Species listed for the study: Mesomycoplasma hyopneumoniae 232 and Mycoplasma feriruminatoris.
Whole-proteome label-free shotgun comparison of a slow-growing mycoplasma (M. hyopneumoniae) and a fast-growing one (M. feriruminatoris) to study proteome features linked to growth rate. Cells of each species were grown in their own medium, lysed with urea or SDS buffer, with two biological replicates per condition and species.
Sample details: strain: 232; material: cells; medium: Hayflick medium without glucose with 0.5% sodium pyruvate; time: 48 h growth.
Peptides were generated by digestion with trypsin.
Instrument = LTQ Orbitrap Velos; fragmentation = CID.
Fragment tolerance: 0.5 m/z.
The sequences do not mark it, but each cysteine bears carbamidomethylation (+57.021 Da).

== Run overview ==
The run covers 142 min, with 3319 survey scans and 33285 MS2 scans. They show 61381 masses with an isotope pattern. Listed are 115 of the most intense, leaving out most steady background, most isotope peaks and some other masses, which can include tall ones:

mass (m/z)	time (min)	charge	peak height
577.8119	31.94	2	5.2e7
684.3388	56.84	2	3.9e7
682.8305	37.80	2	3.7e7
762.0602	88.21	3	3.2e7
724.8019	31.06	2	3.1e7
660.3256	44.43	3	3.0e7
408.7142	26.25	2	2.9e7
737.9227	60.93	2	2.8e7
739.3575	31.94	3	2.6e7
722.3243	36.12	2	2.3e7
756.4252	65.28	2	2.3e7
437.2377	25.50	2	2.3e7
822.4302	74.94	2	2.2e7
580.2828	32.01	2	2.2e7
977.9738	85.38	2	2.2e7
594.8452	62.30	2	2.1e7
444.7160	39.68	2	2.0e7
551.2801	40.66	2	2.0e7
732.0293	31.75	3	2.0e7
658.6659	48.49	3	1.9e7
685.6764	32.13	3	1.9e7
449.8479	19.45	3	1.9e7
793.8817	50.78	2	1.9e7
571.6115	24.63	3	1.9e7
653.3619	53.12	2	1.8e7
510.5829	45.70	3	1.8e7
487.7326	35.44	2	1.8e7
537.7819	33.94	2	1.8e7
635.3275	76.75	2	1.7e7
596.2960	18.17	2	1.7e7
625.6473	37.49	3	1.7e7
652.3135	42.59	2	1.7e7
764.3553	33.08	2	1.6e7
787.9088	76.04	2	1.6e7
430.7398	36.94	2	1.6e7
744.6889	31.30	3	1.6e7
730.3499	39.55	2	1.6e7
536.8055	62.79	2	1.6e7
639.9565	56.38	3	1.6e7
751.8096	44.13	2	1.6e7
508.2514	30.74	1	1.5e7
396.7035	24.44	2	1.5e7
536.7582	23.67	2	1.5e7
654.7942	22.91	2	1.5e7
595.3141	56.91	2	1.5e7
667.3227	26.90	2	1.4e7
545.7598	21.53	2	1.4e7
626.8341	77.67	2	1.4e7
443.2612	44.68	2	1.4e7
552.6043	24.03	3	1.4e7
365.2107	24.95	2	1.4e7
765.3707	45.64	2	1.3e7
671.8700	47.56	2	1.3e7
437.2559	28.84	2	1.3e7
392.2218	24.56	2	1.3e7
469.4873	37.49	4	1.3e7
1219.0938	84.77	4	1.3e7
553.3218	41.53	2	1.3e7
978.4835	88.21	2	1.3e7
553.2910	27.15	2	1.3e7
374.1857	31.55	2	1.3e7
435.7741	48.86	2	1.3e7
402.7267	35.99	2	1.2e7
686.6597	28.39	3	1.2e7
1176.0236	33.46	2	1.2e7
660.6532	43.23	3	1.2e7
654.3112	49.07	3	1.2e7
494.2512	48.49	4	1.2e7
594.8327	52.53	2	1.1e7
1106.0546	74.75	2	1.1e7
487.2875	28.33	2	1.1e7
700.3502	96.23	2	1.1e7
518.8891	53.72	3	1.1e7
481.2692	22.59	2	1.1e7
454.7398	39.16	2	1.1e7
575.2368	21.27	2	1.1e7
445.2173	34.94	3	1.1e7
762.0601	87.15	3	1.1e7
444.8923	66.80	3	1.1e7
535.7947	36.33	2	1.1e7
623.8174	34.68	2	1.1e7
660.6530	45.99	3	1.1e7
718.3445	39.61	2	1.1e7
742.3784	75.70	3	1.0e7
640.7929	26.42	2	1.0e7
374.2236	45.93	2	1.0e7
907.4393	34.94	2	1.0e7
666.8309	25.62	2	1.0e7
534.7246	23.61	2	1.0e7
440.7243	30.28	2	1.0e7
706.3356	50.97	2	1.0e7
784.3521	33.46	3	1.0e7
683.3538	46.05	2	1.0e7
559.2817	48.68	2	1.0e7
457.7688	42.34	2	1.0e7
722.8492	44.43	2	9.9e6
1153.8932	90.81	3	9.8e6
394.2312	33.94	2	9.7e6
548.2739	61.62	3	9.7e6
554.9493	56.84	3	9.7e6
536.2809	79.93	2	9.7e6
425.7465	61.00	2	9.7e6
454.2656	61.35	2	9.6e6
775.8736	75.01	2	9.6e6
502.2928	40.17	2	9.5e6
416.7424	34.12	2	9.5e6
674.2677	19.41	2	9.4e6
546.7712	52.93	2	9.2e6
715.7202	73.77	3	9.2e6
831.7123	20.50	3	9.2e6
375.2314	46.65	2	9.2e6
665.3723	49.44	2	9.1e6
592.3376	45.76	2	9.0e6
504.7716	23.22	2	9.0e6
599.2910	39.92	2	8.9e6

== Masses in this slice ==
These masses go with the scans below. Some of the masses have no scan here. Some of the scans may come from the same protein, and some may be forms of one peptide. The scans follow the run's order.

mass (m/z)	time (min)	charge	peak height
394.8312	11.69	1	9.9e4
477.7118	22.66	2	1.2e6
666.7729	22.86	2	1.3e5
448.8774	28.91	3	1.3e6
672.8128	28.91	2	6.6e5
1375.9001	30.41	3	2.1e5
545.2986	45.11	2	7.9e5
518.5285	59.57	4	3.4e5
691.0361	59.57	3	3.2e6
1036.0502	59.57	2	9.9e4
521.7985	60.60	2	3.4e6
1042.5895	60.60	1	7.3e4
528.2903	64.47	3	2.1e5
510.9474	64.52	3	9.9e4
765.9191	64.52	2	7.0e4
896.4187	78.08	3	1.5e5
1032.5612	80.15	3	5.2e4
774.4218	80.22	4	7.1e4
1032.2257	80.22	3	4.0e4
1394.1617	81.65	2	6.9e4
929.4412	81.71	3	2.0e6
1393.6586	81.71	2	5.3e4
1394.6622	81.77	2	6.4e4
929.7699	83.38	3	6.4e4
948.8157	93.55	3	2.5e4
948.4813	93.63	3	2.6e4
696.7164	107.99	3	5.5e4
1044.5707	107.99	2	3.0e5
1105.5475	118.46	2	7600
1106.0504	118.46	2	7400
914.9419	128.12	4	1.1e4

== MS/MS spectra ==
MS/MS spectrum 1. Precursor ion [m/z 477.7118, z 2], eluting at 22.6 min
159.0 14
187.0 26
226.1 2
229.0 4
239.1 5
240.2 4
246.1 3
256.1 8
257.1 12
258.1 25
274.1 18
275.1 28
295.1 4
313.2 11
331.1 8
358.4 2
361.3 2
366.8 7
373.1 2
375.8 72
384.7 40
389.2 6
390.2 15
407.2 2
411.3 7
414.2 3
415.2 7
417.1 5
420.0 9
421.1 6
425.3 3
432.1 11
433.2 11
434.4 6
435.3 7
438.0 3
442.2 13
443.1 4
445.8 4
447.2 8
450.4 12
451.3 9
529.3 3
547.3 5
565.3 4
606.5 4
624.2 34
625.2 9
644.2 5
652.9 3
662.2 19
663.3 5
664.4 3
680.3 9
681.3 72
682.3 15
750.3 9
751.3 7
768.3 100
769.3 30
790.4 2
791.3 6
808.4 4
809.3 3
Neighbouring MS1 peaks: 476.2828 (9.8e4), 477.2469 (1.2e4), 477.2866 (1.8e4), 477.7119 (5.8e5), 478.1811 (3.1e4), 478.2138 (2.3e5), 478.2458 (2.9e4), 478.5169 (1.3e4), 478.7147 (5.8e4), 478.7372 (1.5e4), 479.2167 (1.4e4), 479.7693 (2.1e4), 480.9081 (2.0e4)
Ion assignments: 768.3 (y7), 681.3 (y6), 375.8 (y7-18(2+)), 384.7 (y7(2+)), 624.2 (y5), 769.3 (y7 M+1), 275.1 (y2), 187.0 (b2), 258.1 (y2-17), 662.2 (b7-18), 274.1 (b3), 682.3 (y6 M+1), 390.2 (y3), 159.0 (a2), 257.1 (y2-18), 680.3 (b7), 625.2 (y5 M+1), 750.3 (y7-18), 256.1 (b3-18), 331.1 (b4), 791.3 (b8-17), 547.3 (b6-18), 239.1 (y4(2+)), 565.3 (b6), 808.4 (b8), 246.1 (a3), 373.1 (y3-17)
Call: DASGFSDQK
Confidence: firm
Source protein: L-lactate dehydrogenase (ldh, P0C0J2, Mesomycoplasma hyopneumoniae)

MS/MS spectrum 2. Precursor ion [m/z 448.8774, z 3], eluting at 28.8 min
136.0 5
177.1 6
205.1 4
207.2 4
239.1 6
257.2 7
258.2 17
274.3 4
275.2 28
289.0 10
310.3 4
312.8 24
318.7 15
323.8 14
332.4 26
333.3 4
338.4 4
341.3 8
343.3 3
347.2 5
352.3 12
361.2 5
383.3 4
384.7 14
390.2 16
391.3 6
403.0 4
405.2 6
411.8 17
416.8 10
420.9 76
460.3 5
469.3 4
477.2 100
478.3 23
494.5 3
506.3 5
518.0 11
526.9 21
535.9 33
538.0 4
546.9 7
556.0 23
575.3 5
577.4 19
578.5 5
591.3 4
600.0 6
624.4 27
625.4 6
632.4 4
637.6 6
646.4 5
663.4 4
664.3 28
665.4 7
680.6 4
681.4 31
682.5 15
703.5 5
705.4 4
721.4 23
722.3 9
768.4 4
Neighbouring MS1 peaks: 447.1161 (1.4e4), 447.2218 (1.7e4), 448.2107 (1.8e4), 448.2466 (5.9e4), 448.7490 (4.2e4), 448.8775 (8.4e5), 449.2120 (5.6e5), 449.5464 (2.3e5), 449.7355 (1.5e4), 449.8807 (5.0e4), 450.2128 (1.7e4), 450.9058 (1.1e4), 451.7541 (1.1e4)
Against scan 1, this peptide measures about 390.20 Da heavier. Recurring here: scan 1's y2, y3, y5, y6, y7 and y7(2+). Shifted by that mass: scan 1's b2 to 577.4 (b5 here), b3 to 664.3 (b6 here), b4 to 721.4 (b7 here).
Ion assignments: 477.2 (y4), 535.9 (b10(2+)), 681.4 (y6), 664.3 (b6), 275.2 (y2), 624.4 (y5), 312.8 (y5(2+)), 556.0 (y10(2+)), 721.4 (b7), 526.9 (b10-18(2+)), 577.4 (b5), 258.2 (y2-17), 390.2 (y3), 682.5 (y6 M+1), 323.8 (b6-18(2+)), 384.7 (y7(2+)), 352.3 (b7-18(2+)), 722.3 (b7 M+1), 341.3 (y6(2+)), 665.4 (b6 M+1), 257.2 (y2-18), 625.4 (y5 M+1), 600.0 (b11(2+)), 506.3 (b4), 361.2 (b7(2+)), 646.4 (b6-18), 578.5 (b5 M+1), 136.0 (immonium Y), 460.3 (y4-17), 663.4 (y6-18), 768.4 (y7), 207.2 (a2)
Call: AYRDASGFSDQK
Confidence: firm
Source protein: L-lactate dehydrogenase (ldh, P0C0J2, Mesomycoplasma hyopneumoniae)

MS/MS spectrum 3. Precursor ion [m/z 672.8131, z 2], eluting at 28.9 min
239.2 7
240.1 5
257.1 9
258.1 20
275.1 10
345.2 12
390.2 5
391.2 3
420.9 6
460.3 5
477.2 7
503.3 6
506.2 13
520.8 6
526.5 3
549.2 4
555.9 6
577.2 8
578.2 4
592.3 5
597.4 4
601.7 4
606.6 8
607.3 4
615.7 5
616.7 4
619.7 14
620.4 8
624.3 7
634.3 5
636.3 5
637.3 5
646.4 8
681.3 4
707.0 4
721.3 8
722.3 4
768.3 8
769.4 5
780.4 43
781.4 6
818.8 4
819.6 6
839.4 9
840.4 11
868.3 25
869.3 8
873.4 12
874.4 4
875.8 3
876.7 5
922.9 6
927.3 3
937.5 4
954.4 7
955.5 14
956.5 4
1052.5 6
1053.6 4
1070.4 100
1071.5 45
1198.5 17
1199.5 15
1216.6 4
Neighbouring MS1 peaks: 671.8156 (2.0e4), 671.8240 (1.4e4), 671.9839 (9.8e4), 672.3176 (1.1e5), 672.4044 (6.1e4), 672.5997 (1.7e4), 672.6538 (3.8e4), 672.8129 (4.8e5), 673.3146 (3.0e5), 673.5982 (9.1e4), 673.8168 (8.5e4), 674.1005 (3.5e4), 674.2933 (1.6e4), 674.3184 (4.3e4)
The same neutral mass as scan 2, in a different charge state and at about the same time. Shared peaks include scan 2's b5, b7, y2, y3, y4, y5, y6 and y7.
Ion assignments: 1070.4 (b10), 1071.5 (b10 M+1), 868.3 (b8), 258.1 (y2-17), 1198.5 (b11), 1199.5 (b11 M+1), 955.5 (b9), 506.2 (b4), 840.4 (a8), 275.1 (y2), 257.1 (y2-18), 839.4 (y8), 646.4 (b6-18), 869.3 (b8 M+1), 577.2 (b5), 721.3 (b7), 768.3 (y7), 477.2 (y4), 954.4 (y9), 624.3 (y5), 1052.5 (b10-18), 637.3 (y11(2+)), 390.2 (y3), 956.5 (b9 M+1), 607.3 (y5-17), 681.3 (y6), 549.2 (a5), 722.3 (b7 M+1), 1053.6 (b10-18 M+1), 391.2 (b3)
Call: AYRDASGFSDQK
Confidence: firm
Source protein: L-lactate dehydrogenase (ldh, P0C0J2, Mesomycoplasma hyopneumoniae)

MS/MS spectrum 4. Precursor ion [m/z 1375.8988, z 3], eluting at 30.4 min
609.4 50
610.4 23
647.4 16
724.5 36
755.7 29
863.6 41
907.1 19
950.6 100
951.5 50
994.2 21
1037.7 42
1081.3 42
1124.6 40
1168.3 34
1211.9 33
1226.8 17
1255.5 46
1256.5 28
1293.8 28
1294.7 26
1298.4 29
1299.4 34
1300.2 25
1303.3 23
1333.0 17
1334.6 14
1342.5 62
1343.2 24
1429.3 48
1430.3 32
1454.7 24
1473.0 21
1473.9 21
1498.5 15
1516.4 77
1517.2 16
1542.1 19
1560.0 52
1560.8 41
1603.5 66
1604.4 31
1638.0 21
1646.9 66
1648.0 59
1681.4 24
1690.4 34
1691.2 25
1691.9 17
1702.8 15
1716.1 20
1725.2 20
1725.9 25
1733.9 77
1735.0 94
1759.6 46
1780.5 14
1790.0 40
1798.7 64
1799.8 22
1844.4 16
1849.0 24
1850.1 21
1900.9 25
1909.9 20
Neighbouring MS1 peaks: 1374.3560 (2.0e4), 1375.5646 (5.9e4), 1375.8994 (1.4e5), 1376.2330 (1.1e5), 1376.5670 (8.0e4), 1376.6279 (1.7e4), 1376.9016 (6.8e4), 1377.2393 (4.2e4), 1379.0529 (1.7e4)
Ion assignments: no assignments
Call: no reliable match

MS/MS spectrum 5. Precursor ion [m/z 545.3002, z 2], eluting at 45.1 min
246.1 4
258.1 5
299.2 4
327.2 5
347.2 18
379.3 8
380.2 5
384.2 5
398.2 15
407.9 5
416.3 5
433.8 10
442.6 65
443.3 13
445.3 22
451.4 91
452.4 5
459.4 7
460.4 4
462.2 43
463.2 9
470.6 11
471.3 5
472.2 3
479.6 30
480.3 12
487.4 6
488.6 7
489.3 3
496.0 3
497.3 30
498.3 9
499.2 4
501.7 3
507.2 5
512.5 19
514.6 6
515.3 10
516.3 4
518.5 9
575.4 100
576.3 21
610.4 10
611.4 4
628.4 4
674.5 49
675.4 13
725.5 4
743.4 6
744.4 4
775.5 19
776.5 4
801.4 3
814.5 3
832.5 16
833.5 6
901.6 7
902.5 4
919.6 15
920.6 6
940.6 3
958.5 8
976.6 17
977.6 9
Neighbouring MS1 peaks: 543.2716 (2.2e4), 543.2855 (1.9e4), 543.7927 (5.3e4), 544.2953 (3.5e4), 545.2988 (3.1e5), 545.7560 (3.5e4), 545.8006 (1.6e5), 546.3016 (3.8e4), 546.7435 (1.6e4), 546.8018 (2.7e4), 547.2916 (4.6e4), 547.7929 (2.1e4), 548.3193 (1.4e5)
Ion assignments: 575.4 (y5), 451.4 (y9-18(2+)), 674.5 (y6), 462.2 (y4), 497.3 (b6-18), 445.3 (y4-17), 576.3 (y5 M+1), 775.5 (y7), 347.2 (y3), 976.6 (y10), 832.5 (y8), 919.6 (y9), 398.2 (b5-18), 675.4 (y6 M+1), 610.4 (b7-18), 515.3 (b6), 498.3 (b6-18 M+1), 977.6 (y10 M+1), 463.2 (y4 M+1), 379.3 (y7-18(2+)), 958.5 (y10-18), 901.6 (y9-18), 743.4 (b8), 833.5 (y8 M+1), 487.4 (a6), 920.6 (y9 M+1), 416.3 (b5), 776.5 (y7 M+1), 628.4 (b7), 725.5 (b8-18), 246.1 (y2), 611.4 (b7-18 M+1), 516.3 (b6 M+1), 814.5 (y8-18)
Call: IGSGTVLDTAR
Confidence: firm
Source protein: L-lactate dehydrogenase (ldh, P0C0J2, Mesomycoplasma hyopneumoniae)

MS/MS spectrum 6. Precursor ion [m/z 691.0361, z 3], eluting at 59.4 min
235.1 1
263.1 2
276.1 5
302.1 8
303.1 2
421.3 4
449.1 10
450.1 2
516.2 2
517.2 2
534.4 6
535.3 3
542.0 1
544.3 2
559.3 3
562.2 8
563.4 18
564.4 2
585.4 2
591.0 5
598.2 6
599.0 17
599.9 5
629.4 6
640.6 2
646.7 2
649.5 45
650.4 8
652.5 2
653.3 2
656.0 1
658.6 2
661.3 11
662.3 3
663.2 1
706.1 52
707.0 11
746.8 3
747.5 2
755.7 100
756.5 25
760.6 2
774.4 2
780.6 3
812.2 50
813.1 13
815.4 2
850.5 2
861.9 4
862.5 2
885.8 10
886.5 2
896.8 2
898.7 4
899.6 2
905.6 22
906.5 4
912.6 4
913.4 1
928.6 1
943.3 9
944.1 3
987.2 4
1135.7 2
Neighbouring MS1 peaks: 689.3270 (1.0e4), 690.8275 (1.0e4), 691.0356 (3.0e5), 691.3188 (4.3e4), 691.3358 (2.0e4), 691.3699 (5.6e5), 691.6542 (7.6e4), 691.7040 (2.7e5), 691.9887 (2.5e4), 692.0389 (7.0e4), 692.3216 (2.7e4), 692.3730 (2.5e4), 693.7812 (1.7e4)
Ion assignments: 755.7 (y14(2+)), 706.1 (y13(2+)), 812.2 (y15(2+)), 649.5 (y12(2+)), 563.4 (y10(2+)), 599.0 (y11(2+)), 661.3 (b6), 449.1 (b4), 885.8 (y16(2+)), 943.3 (y17(2+)), 302.1 (b3), 562.2 (b5), 276.1 (y2), 912.6 (y8), 898.7 (b17(2+)), 559.3 (y5), 662.3 (b6 M+1), 774.4 (b7), 450.1 (b4 M+1), 913.4 (y8 M+1)
Call: DADFIVITAGRPQKPGETR
Confidence: firm
Source protein: L-lactate dehydrogenase (ldh, P0C0J2, Mesomycoplasma hyopneumoniae)

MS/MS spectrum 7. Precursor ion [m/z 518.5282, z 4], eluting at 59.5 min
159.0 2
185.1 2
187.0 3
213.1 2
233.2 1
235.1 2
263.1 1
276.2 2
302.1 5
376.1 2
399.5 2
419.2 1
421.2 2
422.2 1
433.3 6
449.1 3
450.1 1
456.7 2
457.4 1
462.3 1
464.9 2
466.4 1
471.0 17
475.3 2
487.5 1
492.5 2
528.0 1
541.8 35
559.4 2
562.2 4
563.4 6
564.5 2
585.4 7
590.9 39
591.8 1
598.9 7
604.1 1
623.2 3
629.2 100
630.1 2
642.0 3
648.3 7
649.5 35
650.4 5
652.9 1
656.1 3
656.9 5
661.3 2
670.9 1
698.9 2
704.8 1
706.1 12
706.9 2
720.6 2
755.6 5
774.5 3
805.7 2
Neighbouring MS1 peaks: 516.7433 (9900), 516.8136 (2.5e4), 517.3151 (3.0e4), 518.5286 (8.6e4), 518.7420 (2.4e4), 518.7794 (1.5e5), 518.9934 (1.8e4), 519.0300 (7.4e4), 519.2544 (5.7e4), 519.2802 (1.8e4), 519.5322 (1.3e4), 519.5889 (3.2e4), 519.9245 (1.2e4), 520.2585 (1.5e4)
The same neutral mass as scan 6, at another charge and at about the same time. Recurring here: scan 6's b5, b7, y2, y10(2+), y11(2+), y12(2+), y13(2+) and y14(2+).
Ion assignments: 629.2 (y17(3+) or b12(2+)), 590.9 (y16(3+)), 541.8 (y15(3+)), 649.5 (y12(2+)), 471.0 (y13(3+)), 706.1 (y13(2+)), 598.9 (y11(2+)), 563.4 (y10(2+)), 302.1 (b3), 755.6 (y14(2+)), 562.2 (b5), 449.1 (b4), 774.5 (b7), 187.0 (b2), 421.2 (a4), 276.2 (y2), 450.1 (b4 M+1)
Call: DADFIVITAGRPQKPGETR
Confidence: firm
Source protein: L-lactate dehydrogenase (ldh, P0C0J2, Mesomycoplasma hyopneumoniae)

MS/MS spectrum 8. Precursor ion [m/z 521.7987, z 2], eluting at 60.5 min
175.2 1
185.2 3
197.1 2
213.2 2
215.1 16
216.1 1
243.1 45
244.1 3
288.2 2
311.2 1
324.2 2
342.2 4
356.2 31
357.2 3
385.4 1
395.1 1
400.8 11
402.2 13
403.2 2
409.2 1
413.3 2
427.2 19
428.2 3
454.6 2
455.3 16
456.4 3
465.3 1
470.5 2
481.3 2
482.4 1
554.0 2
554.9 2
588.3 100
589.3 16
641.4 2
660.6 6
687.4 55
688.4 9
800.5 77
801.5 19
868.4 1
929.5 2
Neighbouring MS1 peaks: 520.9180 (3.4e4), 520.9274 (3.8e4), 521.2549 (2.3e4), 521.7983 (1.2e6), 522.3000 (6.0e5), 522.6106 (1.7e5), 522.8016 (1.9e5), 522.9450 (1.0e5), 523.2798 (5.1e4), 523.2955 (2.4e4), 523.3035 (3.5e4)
Ion assignments: 588.3 (y5), 800.5 (y7), 687.4 (y6), 243.1 (b2), 356.2 (b3), 801.5 (y7 M+1), 427.2 (a4), 589.3 (y5 M+1), 455.3 (b4), 215.1 (a2), 402.2 (y3), 400.8 (y7(2+)), 688.4 (y6 M+1), 456.4 (b4 M+1), 357.2 (b3 M+1), 929.5 (y8), 641.4 (b6), 288.2 (y2), 403.2 (y3 M+1), 175.2 (y1)
Call: LELVADNIR
Confidence: firm
Source protein: L-lactate dehydrogenase (ldh, P0C0J2, Mesomycoplasma hyopneumoniae)

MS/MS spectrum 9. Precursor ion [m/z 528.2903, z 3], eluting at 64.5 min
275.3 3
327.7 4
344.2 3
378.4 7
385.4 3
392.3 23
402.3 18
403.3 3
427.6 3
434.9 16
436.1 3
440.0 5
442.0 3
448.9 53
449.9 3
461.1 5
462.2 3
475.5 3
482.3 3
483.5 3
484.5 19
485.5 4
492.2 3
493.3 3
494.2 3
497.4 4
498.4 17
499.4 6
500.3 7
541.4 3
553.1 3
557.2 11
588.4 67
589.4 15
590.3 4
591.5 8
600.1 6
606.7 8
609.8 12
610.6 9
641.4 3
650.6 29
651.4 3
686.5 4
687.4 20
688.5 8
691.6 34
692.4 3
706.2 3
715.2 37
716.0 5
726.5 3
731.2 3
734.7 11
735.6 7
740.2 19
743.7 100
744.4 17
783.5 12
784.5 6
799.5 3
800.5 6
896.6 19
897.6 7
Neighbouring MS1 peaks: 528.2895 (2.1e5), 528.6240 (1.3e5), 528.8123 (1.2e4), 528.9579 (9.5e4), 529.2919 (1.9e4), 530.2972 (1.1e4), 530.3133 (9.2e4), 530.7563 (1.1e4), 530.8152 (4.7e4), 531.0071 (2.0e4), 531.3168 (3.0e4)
Compared with scan 8, this peptide measures about 540.27 Da heavier. Recurring here: that scan's y3, y5, y6 and y7. Moved by the same mass: scan 8's b2 to 783.5 (b7 here), b3 to 896.6 (b8 here).
Ion assignments: 743.7 (y13(2+)), 588.4 (y5), 448.9 (b8(2+)), 715.2 (y12(2+)), 650.6 (y11(2+)), 687.4 (y6), 896.6 (b8), 402.3 (y3), 498.4 (b9(2+)), 589.4 (y5 M+1), 783.5 (b7), 591.5 (b11(2+)), 688.5 (y6 M+1), 897.6 (b8 M+1), 800.5 (y7), 784.5 (b7 M+1), 403.3 (y3 M+1), 541.4 (b5)
Call: PGETRLELVADNIR
Confidence: firm
Source protein: L-lactate dehydrogenase (ldh, P0C0J2, Mesomycoplasma hyopneumoniae)

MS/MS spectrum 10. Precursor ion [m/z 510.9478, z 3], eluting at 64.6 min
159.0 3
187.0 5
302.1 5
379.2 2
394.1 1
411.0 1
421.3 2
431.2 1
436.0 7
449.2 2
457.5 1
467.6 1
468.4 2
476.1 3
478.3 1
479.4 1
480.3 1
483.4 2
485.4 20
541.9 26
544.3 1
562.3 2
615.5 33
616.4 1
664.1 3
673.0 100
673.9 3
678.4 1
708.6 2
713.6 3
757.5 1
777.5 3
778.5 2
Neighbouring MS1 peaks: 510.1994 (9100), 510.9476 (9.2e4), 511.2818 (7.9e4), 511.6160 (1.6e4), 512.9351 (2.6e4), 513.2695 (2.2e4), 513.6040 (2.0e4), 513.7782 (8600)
Relative to scan 7, this peptide measures about 540.26 Da lighter. Recurring here: that scan's b2, b3 and b4. Moved by the same mass, divided by the ion's charge: that scan's y13(2+) to 436.0 (y8(2+) here), y14(2+) to 485.4 (y9(2+) here).
Ion assignments: 673.0 (y12(2+)), 615.5 (y11(2+)), 541.9 (y10(2+)), 485.4 (y9(2+)), 436.0 (y8(2+)), 187.0 (b2), 302.1 (b3), 159.0 (a2), 664.1 (y12-18(2+)), 449.2 (b4)
Call: DADFIVITAGRPQK
Confidence: firm
Source protein: L-lactate dehydrogenase (ldh, P0C0J2, Mesomycoplasma hyopneumoniae)

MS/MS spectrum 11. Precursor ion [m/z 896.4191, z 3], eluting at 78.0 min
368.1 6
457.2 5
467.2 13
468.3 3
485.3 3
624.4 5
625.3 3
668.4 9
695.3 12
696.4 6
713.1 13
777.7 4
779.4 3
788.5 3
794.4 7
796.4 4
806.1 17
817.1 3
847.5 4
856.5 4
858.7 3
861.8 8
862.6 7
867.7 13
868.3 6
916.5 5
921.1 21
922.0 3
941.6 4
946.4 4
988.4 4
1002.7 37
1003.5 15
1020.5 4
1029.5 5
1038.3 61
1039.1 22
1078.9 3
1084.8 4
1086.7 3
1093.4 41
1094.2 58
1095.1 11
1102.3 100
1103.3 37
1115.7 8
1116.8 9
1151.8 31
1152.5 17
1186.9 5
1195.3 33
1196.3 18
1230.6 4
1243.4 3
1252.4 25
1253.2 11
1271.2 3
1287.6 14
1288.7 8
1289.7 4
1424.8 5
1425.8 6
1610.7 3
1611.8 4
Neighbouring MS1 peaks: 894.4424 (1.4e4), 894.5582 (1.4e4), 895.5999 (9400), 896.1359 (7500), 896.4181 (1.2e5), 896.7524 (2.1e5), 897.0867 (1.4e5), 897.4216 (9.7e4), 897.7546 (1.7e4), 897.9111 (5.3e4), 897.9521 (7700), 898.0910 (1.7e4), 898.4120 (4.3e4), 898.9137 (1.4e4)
Ion assignments: 1102.3 (y20(2+)), 1038.3 (y19(2+)), 1002.7 (y18(2+)), 1195.3 (y22(2+)), 1151.8 (y21(2+)), 1252.4 (y23(2+)), 921.1 (y17(2+)), 806.1 (y15(2+)), 1287.6 (y12), 467.2 (b5-18), 713.1 (y13(2+)), 867.7 (y24(3+)), 695.3 (y6), 1288.7 (y12 M+1), 1115.7 (y10), 794.4 (y7), 696.4 (y6 M+1), 368.1 (b4-18), 1424.8 (y13), 457.2 (a5), 624.4 (y5), 941.6 (y8), 946.4 (b9), 1611.8 (y15 M+1), 1230.6 (y11), 847.5 (b8), 1271.2 (b24(2+)), 485.3 (b5), 1610.7 (y15)
Call: SPNSVQAYVMGEHGDSSFVAYSNIK
Confidence: firm
Source protein: L-lactate dehydrogenase (ldh, P0C0J2, Mesomycoplasma hyopneumoniae)

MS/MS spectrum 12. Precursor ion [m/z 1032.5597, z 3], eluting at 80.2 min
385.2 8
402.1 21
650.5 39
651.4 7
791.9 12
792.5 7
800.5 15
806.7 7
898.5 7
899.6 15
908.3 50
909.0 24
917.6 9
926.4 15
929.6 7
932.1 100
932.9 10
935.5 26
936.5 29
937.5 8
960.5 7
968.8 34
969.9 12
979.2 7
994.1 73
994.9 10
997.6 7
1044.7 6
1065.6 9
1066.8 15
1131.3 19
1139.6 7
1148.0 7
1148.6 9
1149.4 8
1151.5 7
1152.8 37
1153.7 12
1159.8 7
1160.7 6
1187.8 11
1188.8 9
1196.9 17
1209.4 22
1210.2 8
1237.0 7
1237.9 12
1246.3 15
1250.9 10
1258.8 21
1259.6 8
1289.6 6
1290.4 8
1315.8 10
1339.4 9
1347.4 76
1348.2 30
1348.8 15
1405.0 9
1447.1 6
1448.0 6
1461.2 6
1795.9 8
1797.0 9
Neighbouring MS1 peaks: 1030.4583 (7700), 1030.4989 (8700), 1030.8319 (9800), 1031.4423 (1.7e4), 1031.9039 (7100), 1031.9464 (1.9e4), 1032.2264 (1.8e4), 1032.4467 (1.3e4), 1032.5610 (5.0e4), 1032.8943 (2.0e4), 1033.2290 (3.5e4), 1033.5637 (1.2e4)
Ion assignments: 932.1 (y25(3+)), 1347.4 (b25(2+)), 994.1 (y27(3+)), 650.5 (y11(2+)), 968.8 (y17(2+)), 936.5 (b26(3+)), 402.1 (y3), 800.5 (y7), 791.9 (y14(2+)), 1797.0 (b17 M+1), 1795.9 (b17), 385.2 (y3-17), 1159.8 (b11), 929.6 (y8), 1148.0 (b21(2+)), 1461.2 (b27(2+)), 1289.6 (b24(2+))
Call: DADFIVITAGRPQKPGETRLELVADNIR as its M+1 isotope
Confidence: good
Source protein: L-lactate dehydrogenase (ldh, P0C0J2, Mesomycoplasma hyopneumoniae)

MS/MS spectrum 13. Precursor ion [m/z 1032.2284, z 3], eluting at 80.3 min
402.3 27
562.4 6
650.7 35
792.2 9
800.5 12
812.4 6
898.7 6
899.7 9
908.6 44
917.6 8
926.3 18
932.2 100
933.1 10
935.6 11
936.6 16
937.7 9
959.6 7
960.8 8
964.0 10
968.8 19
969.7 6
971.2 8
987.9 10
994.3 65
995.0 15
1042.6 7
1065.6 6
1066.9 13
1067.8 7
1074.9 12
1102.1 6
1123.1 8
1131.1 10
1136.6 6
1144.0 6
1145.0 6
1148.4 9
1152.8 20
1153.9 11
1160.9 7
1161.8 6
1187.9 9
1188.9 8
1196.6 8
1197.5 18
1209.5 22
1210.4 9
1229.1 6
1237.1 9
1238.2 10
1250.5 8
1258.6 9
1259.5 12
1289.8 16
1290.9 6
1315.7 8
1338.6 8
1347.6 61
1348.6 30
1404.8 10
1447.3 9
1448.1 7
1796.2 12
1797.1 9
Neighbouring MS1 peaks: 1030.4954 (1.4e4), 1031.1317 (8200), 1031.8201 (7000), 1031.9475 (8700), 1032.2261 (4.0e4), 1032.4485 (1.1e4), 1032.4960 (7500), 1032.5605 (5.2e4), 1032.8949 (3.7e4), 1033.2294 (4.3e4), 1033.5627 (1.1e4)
Against scan 7, this peptide measures about 1023.58 Da heavier. Shared peaks include scan 7's b5. Moved by the same mass, divided by the ion's charge: that scan's y13(3+) to 812.4 (y22(3+) here), y16(3+) to 932.2 (y25(3+) here).
Ion assignments: 932.2 (y25(3+)), 994.3 (y27(3+)), 1347.6 (b25(2+)), 650.7 (y11(2+)), 402.3 (y3), 968.8 (y17(2+)), 1289.8 (b24(2+)), 1796.2 (b17), 800.5 (y7), 1074.9 (b20-18(2+) or y19(2+)), 1797.1 (b17 M+1), 1148.4 (b21(2+)), 792.2 (y14(2+)), 1338.6 (b25-18(2+)), 959.6 (y17-18(2+)), 1042.6 (y9), 812.4 (y22(3+)), 562.4 (b5)
Call: DADFIVITAGRPQKPGETRLELVADNIR
Confidence: good
Source protein: L-lactate dehydrogenase (ldh, P0C0J2, Mesomycoplasma hyopneumoniae)

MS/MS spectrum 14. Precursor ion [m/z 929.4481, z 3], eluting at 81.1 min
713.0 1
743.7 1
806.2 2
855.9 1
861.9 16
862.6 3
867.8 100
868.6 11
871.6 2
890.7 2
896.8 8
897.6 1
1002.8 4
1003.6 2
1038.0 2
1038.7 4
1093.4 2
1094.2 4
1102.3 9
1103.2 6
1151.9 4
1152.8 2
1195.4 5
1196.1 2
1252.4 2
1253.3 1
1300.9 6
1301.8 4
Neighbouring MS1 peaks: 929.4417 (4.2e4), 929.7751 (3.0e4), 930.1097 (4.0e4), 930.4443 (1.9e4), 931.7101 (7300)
Relative to scan 11, the neutral mass is about 99.09 Da heavier. Shared peaks include that scan's y15(2+), y20(2+), y22(2+) and y24(3+).
Ion assignments: 867.8 (y24(3+)), 861.9 (y24-17(3+) or y24-18(3+)), 1102.3 (y20(2+)), 1300.9 (y24(2+)), 1195.4 (y22(2+)), 806.2 (y15(2+))
Call: VSPNSVQAYVMGEHGDSSFVAYSNIK
Confidence: good
Source protein: L-lactate dehydrogenase (ldh, P0C0J2, Mesomycoplasma hyopneumoniae)

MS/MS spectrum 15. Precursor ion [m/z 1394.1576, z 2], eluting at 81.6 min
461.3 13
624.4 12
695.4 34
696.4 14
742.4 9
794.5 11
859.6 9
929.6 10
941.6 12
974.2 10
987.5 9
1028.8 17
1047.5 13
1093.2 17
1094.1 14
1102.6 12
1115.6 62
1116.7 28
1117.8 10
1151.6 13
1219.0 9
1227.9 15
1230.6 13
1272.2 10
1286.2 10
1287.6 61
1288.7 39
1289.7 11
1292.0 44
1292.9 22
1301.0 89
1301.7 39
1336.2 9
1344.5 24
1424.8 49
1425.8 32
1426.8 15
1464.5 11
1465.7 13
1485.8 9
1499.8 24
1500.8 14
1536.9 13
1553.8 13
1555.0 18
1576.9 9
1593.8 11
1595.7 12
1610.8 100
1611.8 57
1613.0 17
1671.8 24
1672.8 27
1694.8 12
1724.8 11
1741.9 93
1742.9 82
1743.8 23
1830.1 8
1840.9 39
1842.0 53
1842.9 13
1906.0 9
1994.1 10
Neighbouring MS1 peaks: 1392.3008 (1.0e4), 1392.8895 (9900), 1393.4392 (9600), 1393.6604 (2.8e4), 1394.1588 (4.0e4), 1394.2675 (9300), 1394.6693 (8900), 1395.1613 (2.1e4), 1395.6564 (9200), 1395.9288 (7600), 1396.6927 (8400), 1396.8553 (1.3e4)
Ion assignments: 1610.8 (y15), 1741.9 (y16), 1301.0 (y24(2+)), 1742.9 (y16 M+1), 1115.6 (y10), 1287.6 (y12), 1611.8 (y15 M+1), 1842.0 (y17 M+1), 1424.8 (y13), 1288.7 (y12 M+1), 1840.9 (y17), 695.4 (y6), 1425.8 (y13 M+1), 1116.7 (y10 M+1), 1672.8 (b16), 1093.2 (y20-18(2+)), 1553.8 (y14), 1151.6 (y21(2+)), 461.3 (y4), 1230.6 (y11), 941.6 (y8), 624.4 (y5), 1724.8 (y16-17), 1593.8 (y15-17), 794.5 (y7), 929.6 (b9-18)
Call: VSPN(deam)SVQAYVMGEHGDSSFVAYSNIK
Confidence: speculative
Alternatives: VSPNSVQ(deam)AYVMGEHGDSSFVAYSNIK (speculative); VSPNSVQAYVMGEHGDSSFVAYSNIK as its M+1 isotope (speculative)
The extra dalton could be deamidation or an isotope peak.
Source protein: L-lactate dehydrogenase (ldh, P0C0J2, Mesomycoplasma hyopneumoniae)

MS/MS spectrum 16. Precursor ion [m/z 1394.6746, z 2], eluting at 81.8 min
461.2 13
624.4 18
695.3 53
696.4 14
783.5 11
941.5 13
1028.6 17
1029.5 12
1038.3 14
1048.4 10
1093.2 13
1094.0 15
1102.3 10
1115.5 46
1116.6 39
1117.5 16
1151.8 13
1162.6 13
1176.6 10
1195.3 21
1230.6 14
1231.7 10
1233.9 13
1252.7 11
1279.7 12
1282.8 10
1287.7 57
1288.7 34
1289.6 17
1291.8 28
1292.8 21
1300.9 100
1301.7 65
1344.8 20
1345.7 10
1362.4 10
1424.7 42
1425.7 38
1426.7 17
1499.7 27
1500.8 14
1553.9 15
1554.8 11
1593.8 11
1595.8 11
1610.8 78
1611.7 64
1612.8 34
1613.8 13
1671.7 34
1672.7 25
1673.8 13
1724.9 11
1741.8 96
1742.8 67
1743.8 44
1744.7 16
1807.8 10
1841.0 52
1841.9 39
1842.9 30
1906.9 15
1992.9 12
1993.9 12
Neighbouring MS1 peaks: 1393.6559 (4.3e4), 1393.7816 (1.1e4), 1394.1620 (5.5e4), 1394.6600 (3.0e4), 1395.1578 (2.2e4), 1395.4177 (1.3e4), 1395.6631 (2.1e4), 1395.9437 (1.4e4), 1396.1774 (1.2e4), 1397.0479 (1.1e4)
Ion assignments: 1300.9 (y24(2+)), 1741.8 (y16), 1610.8 (y15), 1742.8 (y16 M+1), 1611.7 (y15 M+1), 1287.7 (y12), 695.3 (y6 or b7-17), 1841.0 (y17), 1115.5 (y10), 1424.7 (y13), 1116.6 (y10 M+1), 1841.9 (y17 M+1), 1425.7 (y13 M+1), 1671.7 (b16), 1288.7 (y12 M+1), 1291.8 (y24-18(2+)), 1499.7 (b14), 1672.7 (b16 M+1), 1195.3 (y22(2+)), 624.4 (y5), 1028.6 (y9 or b10-17), 1553.9 (y14), 1038.3 (y19(2+)), 1230.6 (y11), 1500.8 (b14 M+1), 941.5 (y8), 461.2 (y4), 1151.8 (y21(2+)), 1093.2 (y20-18(2+)), 1993.9 (b19 M+1), 1992.9 (b19), 1593.8 (y15-17), 783.5 (b8), 1554.8 (y14 M+1), 1176.6 (b11), 1231.7 (y11 M+1), 1102.3 (y20(2+))
Call: VSPNSVQAYVMGEHGDSSFVAYSNIK as its M+2 isotope
Confidence: good
Source protein: L-lactate dehydrogenase (ldh, P0C0J2, Mesomycoplasma hyopneumoniae)

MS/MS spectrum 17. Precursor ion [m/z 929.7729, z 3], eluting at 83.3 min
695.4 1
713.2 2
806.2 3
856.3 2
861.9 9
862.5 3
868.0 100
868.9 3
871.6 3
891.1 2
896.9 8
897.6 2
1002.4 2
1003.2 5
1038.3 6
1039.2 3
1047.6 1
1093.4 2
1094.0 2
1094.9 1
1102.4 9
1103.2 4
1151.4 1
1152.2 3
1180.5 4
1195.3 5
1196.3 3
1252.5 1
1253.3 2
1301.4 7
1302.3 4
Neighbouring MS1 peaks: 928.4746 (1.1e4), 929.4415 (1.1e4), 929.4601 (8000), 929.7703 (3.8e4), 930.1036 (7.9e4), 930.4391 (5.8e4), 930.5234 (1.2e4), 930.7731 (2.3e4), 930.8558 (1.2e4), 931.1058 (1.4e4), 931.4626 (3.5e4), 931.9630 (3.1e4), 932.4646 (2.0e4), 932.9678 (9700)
Ion assignments: 868.0 (y24(3+)), 861.9 (y24-18(3+)), 1102.4 (y20(2+)), 896.9 (y25(3+)), 1301.4 (y24(2+)), 1195.3 (y22(2+)), 806.2 (y15(2+)), 1002.4 (y18(2+))
Call: VSPN(deam)SVQAYVMGEHGDSSFVAYSNIK
Confidence: speculative
Alternatives: VSPNSVQ(deam)AYVMGEHGDSSFVAYSNIK (speculative); VSPNSVQAYVMGEHGDSSFVAYSNIK as its M+1 isotope (speculative); VSPNSVQAYVMGEHGDSSFVAYSN(deam)IK (speculative)
Source protein: L-lactate dehydrogenase (ldh, P0C0J2, Mesomycoplasma hyopneumoniae), if the peptide is right

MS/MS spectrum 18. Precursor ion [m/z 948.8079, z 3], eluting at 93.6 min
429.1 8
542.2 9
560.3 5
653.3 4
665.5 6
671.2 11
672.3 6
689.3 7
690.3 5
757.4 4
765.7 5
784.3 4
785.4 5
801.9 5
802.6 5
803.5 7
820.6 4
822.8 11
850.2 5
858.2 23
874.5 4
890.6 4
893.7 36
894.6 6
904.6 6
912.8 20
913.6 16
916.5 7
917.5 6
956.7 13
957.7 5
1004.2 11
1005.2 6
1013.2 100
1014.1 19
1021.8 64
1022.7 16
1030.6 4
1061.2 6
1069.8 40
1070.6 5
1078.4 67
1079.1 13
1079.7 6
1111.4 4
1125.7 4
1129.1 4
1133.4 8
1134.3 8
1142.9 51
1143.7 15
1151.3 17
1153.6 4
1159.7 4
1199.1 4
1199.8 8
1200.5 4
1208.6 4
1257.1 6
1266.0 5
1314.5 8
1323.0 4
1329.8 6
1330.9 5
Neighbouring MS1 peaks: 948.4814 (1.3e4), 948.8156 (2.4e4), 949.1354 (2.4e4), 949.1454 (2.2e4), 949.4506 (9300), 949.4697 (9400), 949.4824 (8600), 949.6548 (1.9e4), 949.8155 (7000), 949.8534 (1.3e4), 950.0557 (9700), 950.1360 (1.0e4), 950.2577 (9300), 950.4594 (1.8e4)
Ion assignments: 1013.2 (y19-18(2+)), 1078.4 (y20(2+)), 1021.8 (y19(2+)), 1142.9 (y21(2+)), 1069.8 (y20-18(2+)), 893.7 (y17(2+)), 822.8 (y15(2+)), 671.2 (b6-18), 542.2 (b5-18), 429.1 (b4-18), 1199.8 (y22(2+)), 689.3 (b6), 1329.8 (y12), 1079.7 (b20(2+)), 672.3 (b6-18 M+1), 1330.9 (y12 M+1), 765.7 (y14(2+)), 560.3 (b5), 1030.6 (y9), 1200.5 (b11), 1159.7 (y10), 784.3 (b7-18)
Call: ESDDLEIQQAAN(deam)SIGIETNKLDQIAK
Confidence: tentative
Alternatives: ESDDLEIQQAANSIGIETNKLDQIAK as its M+1 isotope (speculative); ESDDLEIQ(deam)QAANSIGIETNKLDQIAK (speculative)
Source protein: ATP binding protein (mglA, Q600X6, Mesomycoplasma hyopneumoniae)

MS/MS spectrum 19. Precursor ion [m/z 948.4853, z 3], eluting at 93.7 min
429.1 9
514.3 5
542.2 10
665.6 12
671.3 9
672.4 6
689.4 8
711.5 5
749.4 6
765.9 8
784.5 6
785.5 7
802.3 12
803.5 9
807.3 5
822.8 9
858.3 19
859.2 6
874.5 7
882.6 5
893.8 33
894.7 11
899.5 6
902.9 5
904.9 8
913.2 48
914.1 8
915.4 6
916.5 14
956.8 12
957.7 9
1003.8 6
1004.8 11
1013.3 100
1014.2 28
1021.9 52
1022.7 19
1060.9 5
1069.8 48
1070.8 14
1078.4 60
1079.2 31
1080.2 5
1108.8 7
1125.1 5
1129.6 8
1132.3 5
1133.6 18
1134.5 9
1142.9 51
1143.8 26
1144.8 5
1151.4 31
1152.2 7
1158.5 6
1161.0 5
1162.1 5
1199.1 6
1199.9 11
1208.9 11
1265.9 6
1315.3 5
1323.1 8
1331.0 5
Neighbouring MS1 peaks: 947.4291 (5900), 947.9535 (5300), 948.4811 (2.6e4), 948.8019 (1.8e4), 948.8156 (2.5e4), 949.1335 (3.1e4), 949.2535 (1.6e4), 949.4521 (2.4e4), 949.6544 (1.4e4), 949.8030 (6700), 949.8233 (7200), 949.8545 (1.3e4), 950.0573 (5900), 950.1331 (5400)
Ion assignments: 1078.4 (y20(2+)), 1021.9 (y19(2+)), 1142.9 (y21(2+)), 893.8 (y17(2+)), 858.3 (y16(2+)), 1133.6 (y21-18(2+)), 665.6 (y12(2+)), 802.3 (b7), 542.2 (b5-18), 822.8 (y15(2+)), 671.3 (b6-18), 429.1 (b4-18), 1129.6 (b10), 689.4 (b6), 784.5 (b7-18), 1199.1 (y22(2+))
Call: ESDDLEIQQAANSIGIETNKLDQIAK
Confidence: good
Source protein: ATP binding protein (mglA, Q600X6, Mesomycoplasma hyopneumoniae)

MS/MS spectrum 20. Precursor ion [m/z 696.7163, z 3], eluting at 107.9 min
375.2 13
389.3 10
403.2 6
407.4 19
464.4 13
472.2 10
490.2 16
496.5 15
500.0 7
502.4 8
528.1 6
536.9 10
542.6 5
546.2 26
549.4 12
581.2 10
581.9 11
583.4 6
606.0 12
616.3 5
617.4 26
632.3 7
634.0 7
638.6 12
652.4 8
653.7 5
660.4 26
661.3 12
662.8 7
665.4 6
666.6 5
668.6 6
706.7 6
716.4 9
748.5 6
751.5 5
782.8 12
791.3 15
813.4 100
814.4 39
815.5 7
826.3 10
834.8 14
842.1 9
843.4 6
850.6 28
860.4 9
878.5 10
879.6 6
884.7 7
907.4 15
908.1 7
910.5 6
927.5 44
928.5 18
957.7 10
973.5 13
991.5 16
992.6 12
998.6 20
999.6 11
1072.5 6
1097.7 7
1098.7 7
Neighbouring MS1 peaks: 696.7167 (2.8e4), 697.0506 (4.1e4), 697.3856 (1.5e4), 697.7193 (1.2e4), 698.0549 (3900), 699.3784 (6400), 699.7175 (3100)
Ion assignments: 813.4 (y7), 927.5 (y8), 814.4 (y7 M+1), 850.6 (b17(2+)), 617.4 (y5), 660.4 (b7-18), 998.6 (y9), 407.4 (y7(2+)), 928.5 (y8 M+1), 490.2 (b5-18), 991.5 (b10), 496.5 (b10(2+)), 834.8 (y16(2+)), 464.4 (y8(2+)), 973.5 (b10-18), 549.4 (y10(2+)), 661.3 (b7-18 M+1), 638.6 (b13(2+)), 992.6 (b10 M+1), 606.0 (y11(2+)), 999.6 (y9 M+1), 389.3 (y3), 878.5 (b9), 957.7 (b19(2+)), 581.2 (b12(2+)), 536.9 (b11-18(2+)), 716.4 (y6), 860.4 (b9-18), 502.4 (y4), 1097.7 (y10), 908.1 (y17(2+)), 403.2 (b4-18), 910.5 (y8-17), 879.6 (b9 M+1), 1072.5 (b11-18)
Call: ESGFSGISIIVANPVDIITR
Confidence: firm
Source protein: L-lactate dehydrogenase (ldh, P0C0J2, Mesomycoplasma hyopneumoniae)

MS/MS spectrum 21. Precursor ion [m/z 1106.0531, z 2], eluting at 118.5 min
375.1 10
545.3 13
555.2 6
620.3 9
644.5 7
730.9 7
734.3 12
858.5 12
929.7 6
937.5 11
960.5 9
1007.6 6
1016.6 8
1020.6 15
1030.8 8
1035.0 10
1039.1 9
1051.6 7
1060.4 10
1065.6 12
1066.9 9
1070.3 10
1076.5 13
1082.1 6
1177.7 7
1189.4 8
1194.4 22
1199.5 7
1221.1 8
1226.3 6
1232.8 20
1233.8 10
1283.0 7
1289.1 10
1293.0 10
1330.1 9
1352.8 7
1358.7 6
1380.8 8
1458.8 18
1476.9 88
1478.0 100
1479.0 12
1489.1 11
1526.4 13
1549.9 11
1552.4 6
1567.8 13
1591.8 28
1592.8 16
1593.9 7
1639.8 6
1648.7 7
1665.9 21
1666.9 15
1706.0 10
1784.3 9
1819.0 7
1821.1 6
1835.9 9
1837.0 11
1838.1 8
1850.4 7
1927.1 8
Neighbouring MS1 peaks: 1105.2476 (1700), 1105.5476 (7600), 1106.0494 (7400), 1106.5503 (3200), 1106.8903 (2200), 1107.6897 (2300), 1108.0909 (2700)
Ion assignments: 1478.0 (y14 M+1), 1476.9 (y14), 1591.8 (y15), 1194.4 (b10), 1665.9 (b15), 1232.8 (y12), 1458.8 (y14-18), 1592.8 (y15 M+1), 1666.9 (b15 M+1), 545.3 (y5), 858.5 (y8), 1065.6 (b9), 734.3 (b6), 1837.0 (b17 M+1), 1233.8 (y12 M+1), 375.1 (y3), 1835.9 (b17), 960.5 (b8-18), 1016.6 (y10), 1352.8 (b12), 644.5 (y6), 1648.7 (b15-17), 1819.0 (b17-17), 929.7 (y9)
Call: NFEDLDPFSESATIVGILDK as its M+1 isotope
Confidence: firm
Source protein: ATP binding protein (mglA, Q600X6, Mesomycoplasma hyopneumoniae)

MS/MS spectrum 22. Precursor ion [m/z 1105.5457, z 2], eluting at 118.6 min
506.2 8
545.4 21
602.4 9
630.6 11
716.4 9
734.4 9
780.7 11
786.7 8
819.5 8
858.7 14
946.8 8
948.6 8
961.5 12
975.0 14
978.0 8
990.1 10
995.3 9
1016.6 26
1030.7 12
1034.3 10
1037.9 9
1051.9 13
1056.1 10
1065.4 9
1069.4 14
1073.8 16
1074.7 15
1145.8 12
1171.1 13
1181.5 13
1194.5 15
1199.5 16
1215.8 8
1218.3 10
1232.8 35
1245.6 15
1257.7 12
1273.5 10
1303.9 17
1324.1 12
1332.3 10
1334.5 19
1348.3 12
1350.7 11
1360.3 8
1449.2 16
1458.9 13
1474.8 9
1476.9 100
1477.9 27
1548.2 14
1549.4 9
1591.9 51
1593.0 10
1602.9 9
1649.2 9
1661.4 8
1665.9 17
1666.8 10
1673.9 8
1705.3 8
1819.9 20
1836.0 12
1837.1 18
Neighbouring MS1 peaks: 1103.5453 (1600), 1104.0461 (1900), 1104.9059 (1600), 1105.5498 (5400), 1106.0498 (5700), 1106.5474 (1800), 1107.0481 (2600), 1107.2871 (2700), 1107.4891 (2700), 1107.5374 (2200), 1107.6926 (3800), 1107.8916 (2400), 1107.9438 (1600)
Ion assignments: 1476.9 (y14), 1591.9 (y15), 1232.8 (y12), 1477.9 (y14 M+1), 1016.6 (y10), 545.4 (y5), 1819.9 (y17), 1665.9 (b15), 1194.5 (b10), 858.7 (y8), 1458.9 (y14-18), 1145.8 (y11), 1836.0 (b17), 961.5 (b8-17), 1666.8 (b15 M+1), 1593.0 (y15 M+1), 716.4 (b6-18), 734.4 (b6), 602.4 (b5-17), 506.2 (b4)
Call: NFEDLDPFSESATIVGILDK
Confidence: firm
Source protein: ATP binding protein (mglA, Q600X6, Mesomycoplasma hyopneumoniae)

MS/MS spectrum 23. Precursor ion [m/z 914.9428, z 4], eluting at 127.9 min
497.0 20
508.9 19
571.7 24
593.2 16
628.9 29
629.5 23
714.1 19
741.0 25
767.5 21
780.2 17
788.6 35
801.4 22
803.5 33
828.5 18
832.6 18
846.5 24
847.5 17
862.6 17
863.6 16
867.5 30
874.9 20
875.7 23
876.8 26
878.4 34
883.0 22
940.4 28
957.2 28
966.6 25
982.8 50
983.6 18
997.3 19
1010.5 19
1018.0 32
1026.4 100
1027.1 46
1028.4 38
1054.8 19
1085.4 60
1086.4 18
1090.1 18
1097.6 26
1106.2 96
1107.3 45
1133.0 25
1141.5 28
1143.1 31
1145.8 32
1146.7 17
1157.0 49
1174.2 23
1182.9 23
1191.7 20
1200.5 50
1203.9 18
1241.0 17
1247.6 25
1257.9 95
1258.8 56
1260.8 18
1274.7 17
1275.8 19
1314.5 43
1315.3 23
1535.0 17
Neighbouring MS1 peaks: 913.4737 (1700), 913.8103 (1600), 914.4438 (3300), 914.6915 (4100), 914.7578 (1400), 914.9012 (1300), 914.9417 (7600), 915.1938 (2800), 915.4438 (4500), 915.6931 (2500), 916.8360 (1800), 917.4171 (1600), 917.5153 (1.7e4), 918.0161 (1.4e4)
Ion assignments: no assignments
Call: unidentified

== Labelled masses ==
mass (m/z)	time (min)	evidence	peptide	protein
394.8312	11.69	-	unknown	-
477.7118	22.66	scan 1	DASGFSDQK	ldh
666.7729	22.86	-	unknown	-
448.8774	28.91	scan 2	AYRDASGFSDQK	ldh
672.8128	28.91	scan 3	AYRDASGFSDQK	ldh
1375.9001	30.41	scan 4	unknown	-
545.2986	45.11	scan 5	IGSGTVLDTAR	ldh
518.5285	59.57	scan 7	DADFIVITAGRPQKPGETR	ldh
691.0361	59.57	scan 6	DADFIVITAGRPQKPGETR	ldh
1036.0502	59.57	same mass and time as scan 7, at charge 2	DADFIVITAGRPQKPGETR	ldh
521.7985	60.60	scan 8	LELVADNIR	ldh
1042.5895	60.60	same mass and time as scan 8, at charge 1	LELVADNIR	ldh
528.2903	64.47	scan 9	PGETRLELVADNIR	ldh
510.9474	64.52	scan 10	DADFIVITAGRPQK	ldh
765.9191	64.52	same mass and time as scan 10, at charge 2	DADFIVITAGRPQK	ldh
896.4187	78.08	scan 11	SPNSVQAYVMGEHGDSSFVAYSNIK	ldh
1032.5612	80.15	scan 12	DADFIVITAGRPQKPGETRLELVADNIR as its M+1 isotope	ldh
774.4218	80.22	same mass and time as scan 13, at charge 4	DADFIVITAGRPQKPGETRLELVADNIR	ldh
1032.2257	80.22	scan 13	DADFIVITAGRPQKPGETRLELVADNIR	ldh
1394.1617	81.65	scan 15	VSPN(deam)SVQAYVMGEHGDSSFVAYSNIK (uncertain)	ldh
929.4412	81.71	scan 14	VSPNSVQAYVMGEHGDSSFVAYSNIK	ldh
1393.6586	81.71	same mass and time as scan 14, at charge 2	VSPNSVQAYVMGEHGDSSFVAYSNIK	ldh
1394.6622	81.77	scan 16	VSPNSVQAYVMGEHGDSSFVAYSNIK as its M+2 isotope	ldh
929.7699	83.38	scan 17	VSPN(deam)SVQAYVMGEHGDSSFVAYSNIK (only a guess)	ldh, if the peptide is right
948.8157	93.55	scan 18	ESDDLEIQQAAN(deam)SIGIETNKLDQIAK (modification uncertain)	mglA
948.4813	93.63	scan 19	ESDDLEIQQAANSIGIETNKLDQIAK	mglA
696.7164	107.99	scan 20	ESGFSGISIIVANPVDIITR	ldh
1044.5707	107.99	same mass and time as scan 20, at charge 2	ESGFSGISIIVANPVDIITR	ldh
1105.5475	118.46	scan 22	NFEDLDPFSESATIVGILDK	mglA
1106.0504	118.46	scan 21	NFEDLDPFSESATIVGILDK as its M+1 isotope	mglA
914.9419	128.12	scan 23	unknown	-

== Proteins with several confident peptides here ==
- Scans 1, 2, 3, 5, 6, 7, 8, 9, 10, 11, 12, 13, 14, 15, 16 and 20: 11 peptides of L-lactate dehydrogenase (ldh, P0C0J2, Mesomycoplasma hyopneumoniae). These scans cover residues 71-98, 109-140, 142-152 and 163-188 of its 315 residues. Scan 17 may belong here too.
- Scans 18, 19, 21 and 22: 2 peptides of ATP binding protein (mglA, Q600X6, Mesomycoplasma hyopneumoniae). These scans cover residues 102-127 and 417-436 of its 772 residues.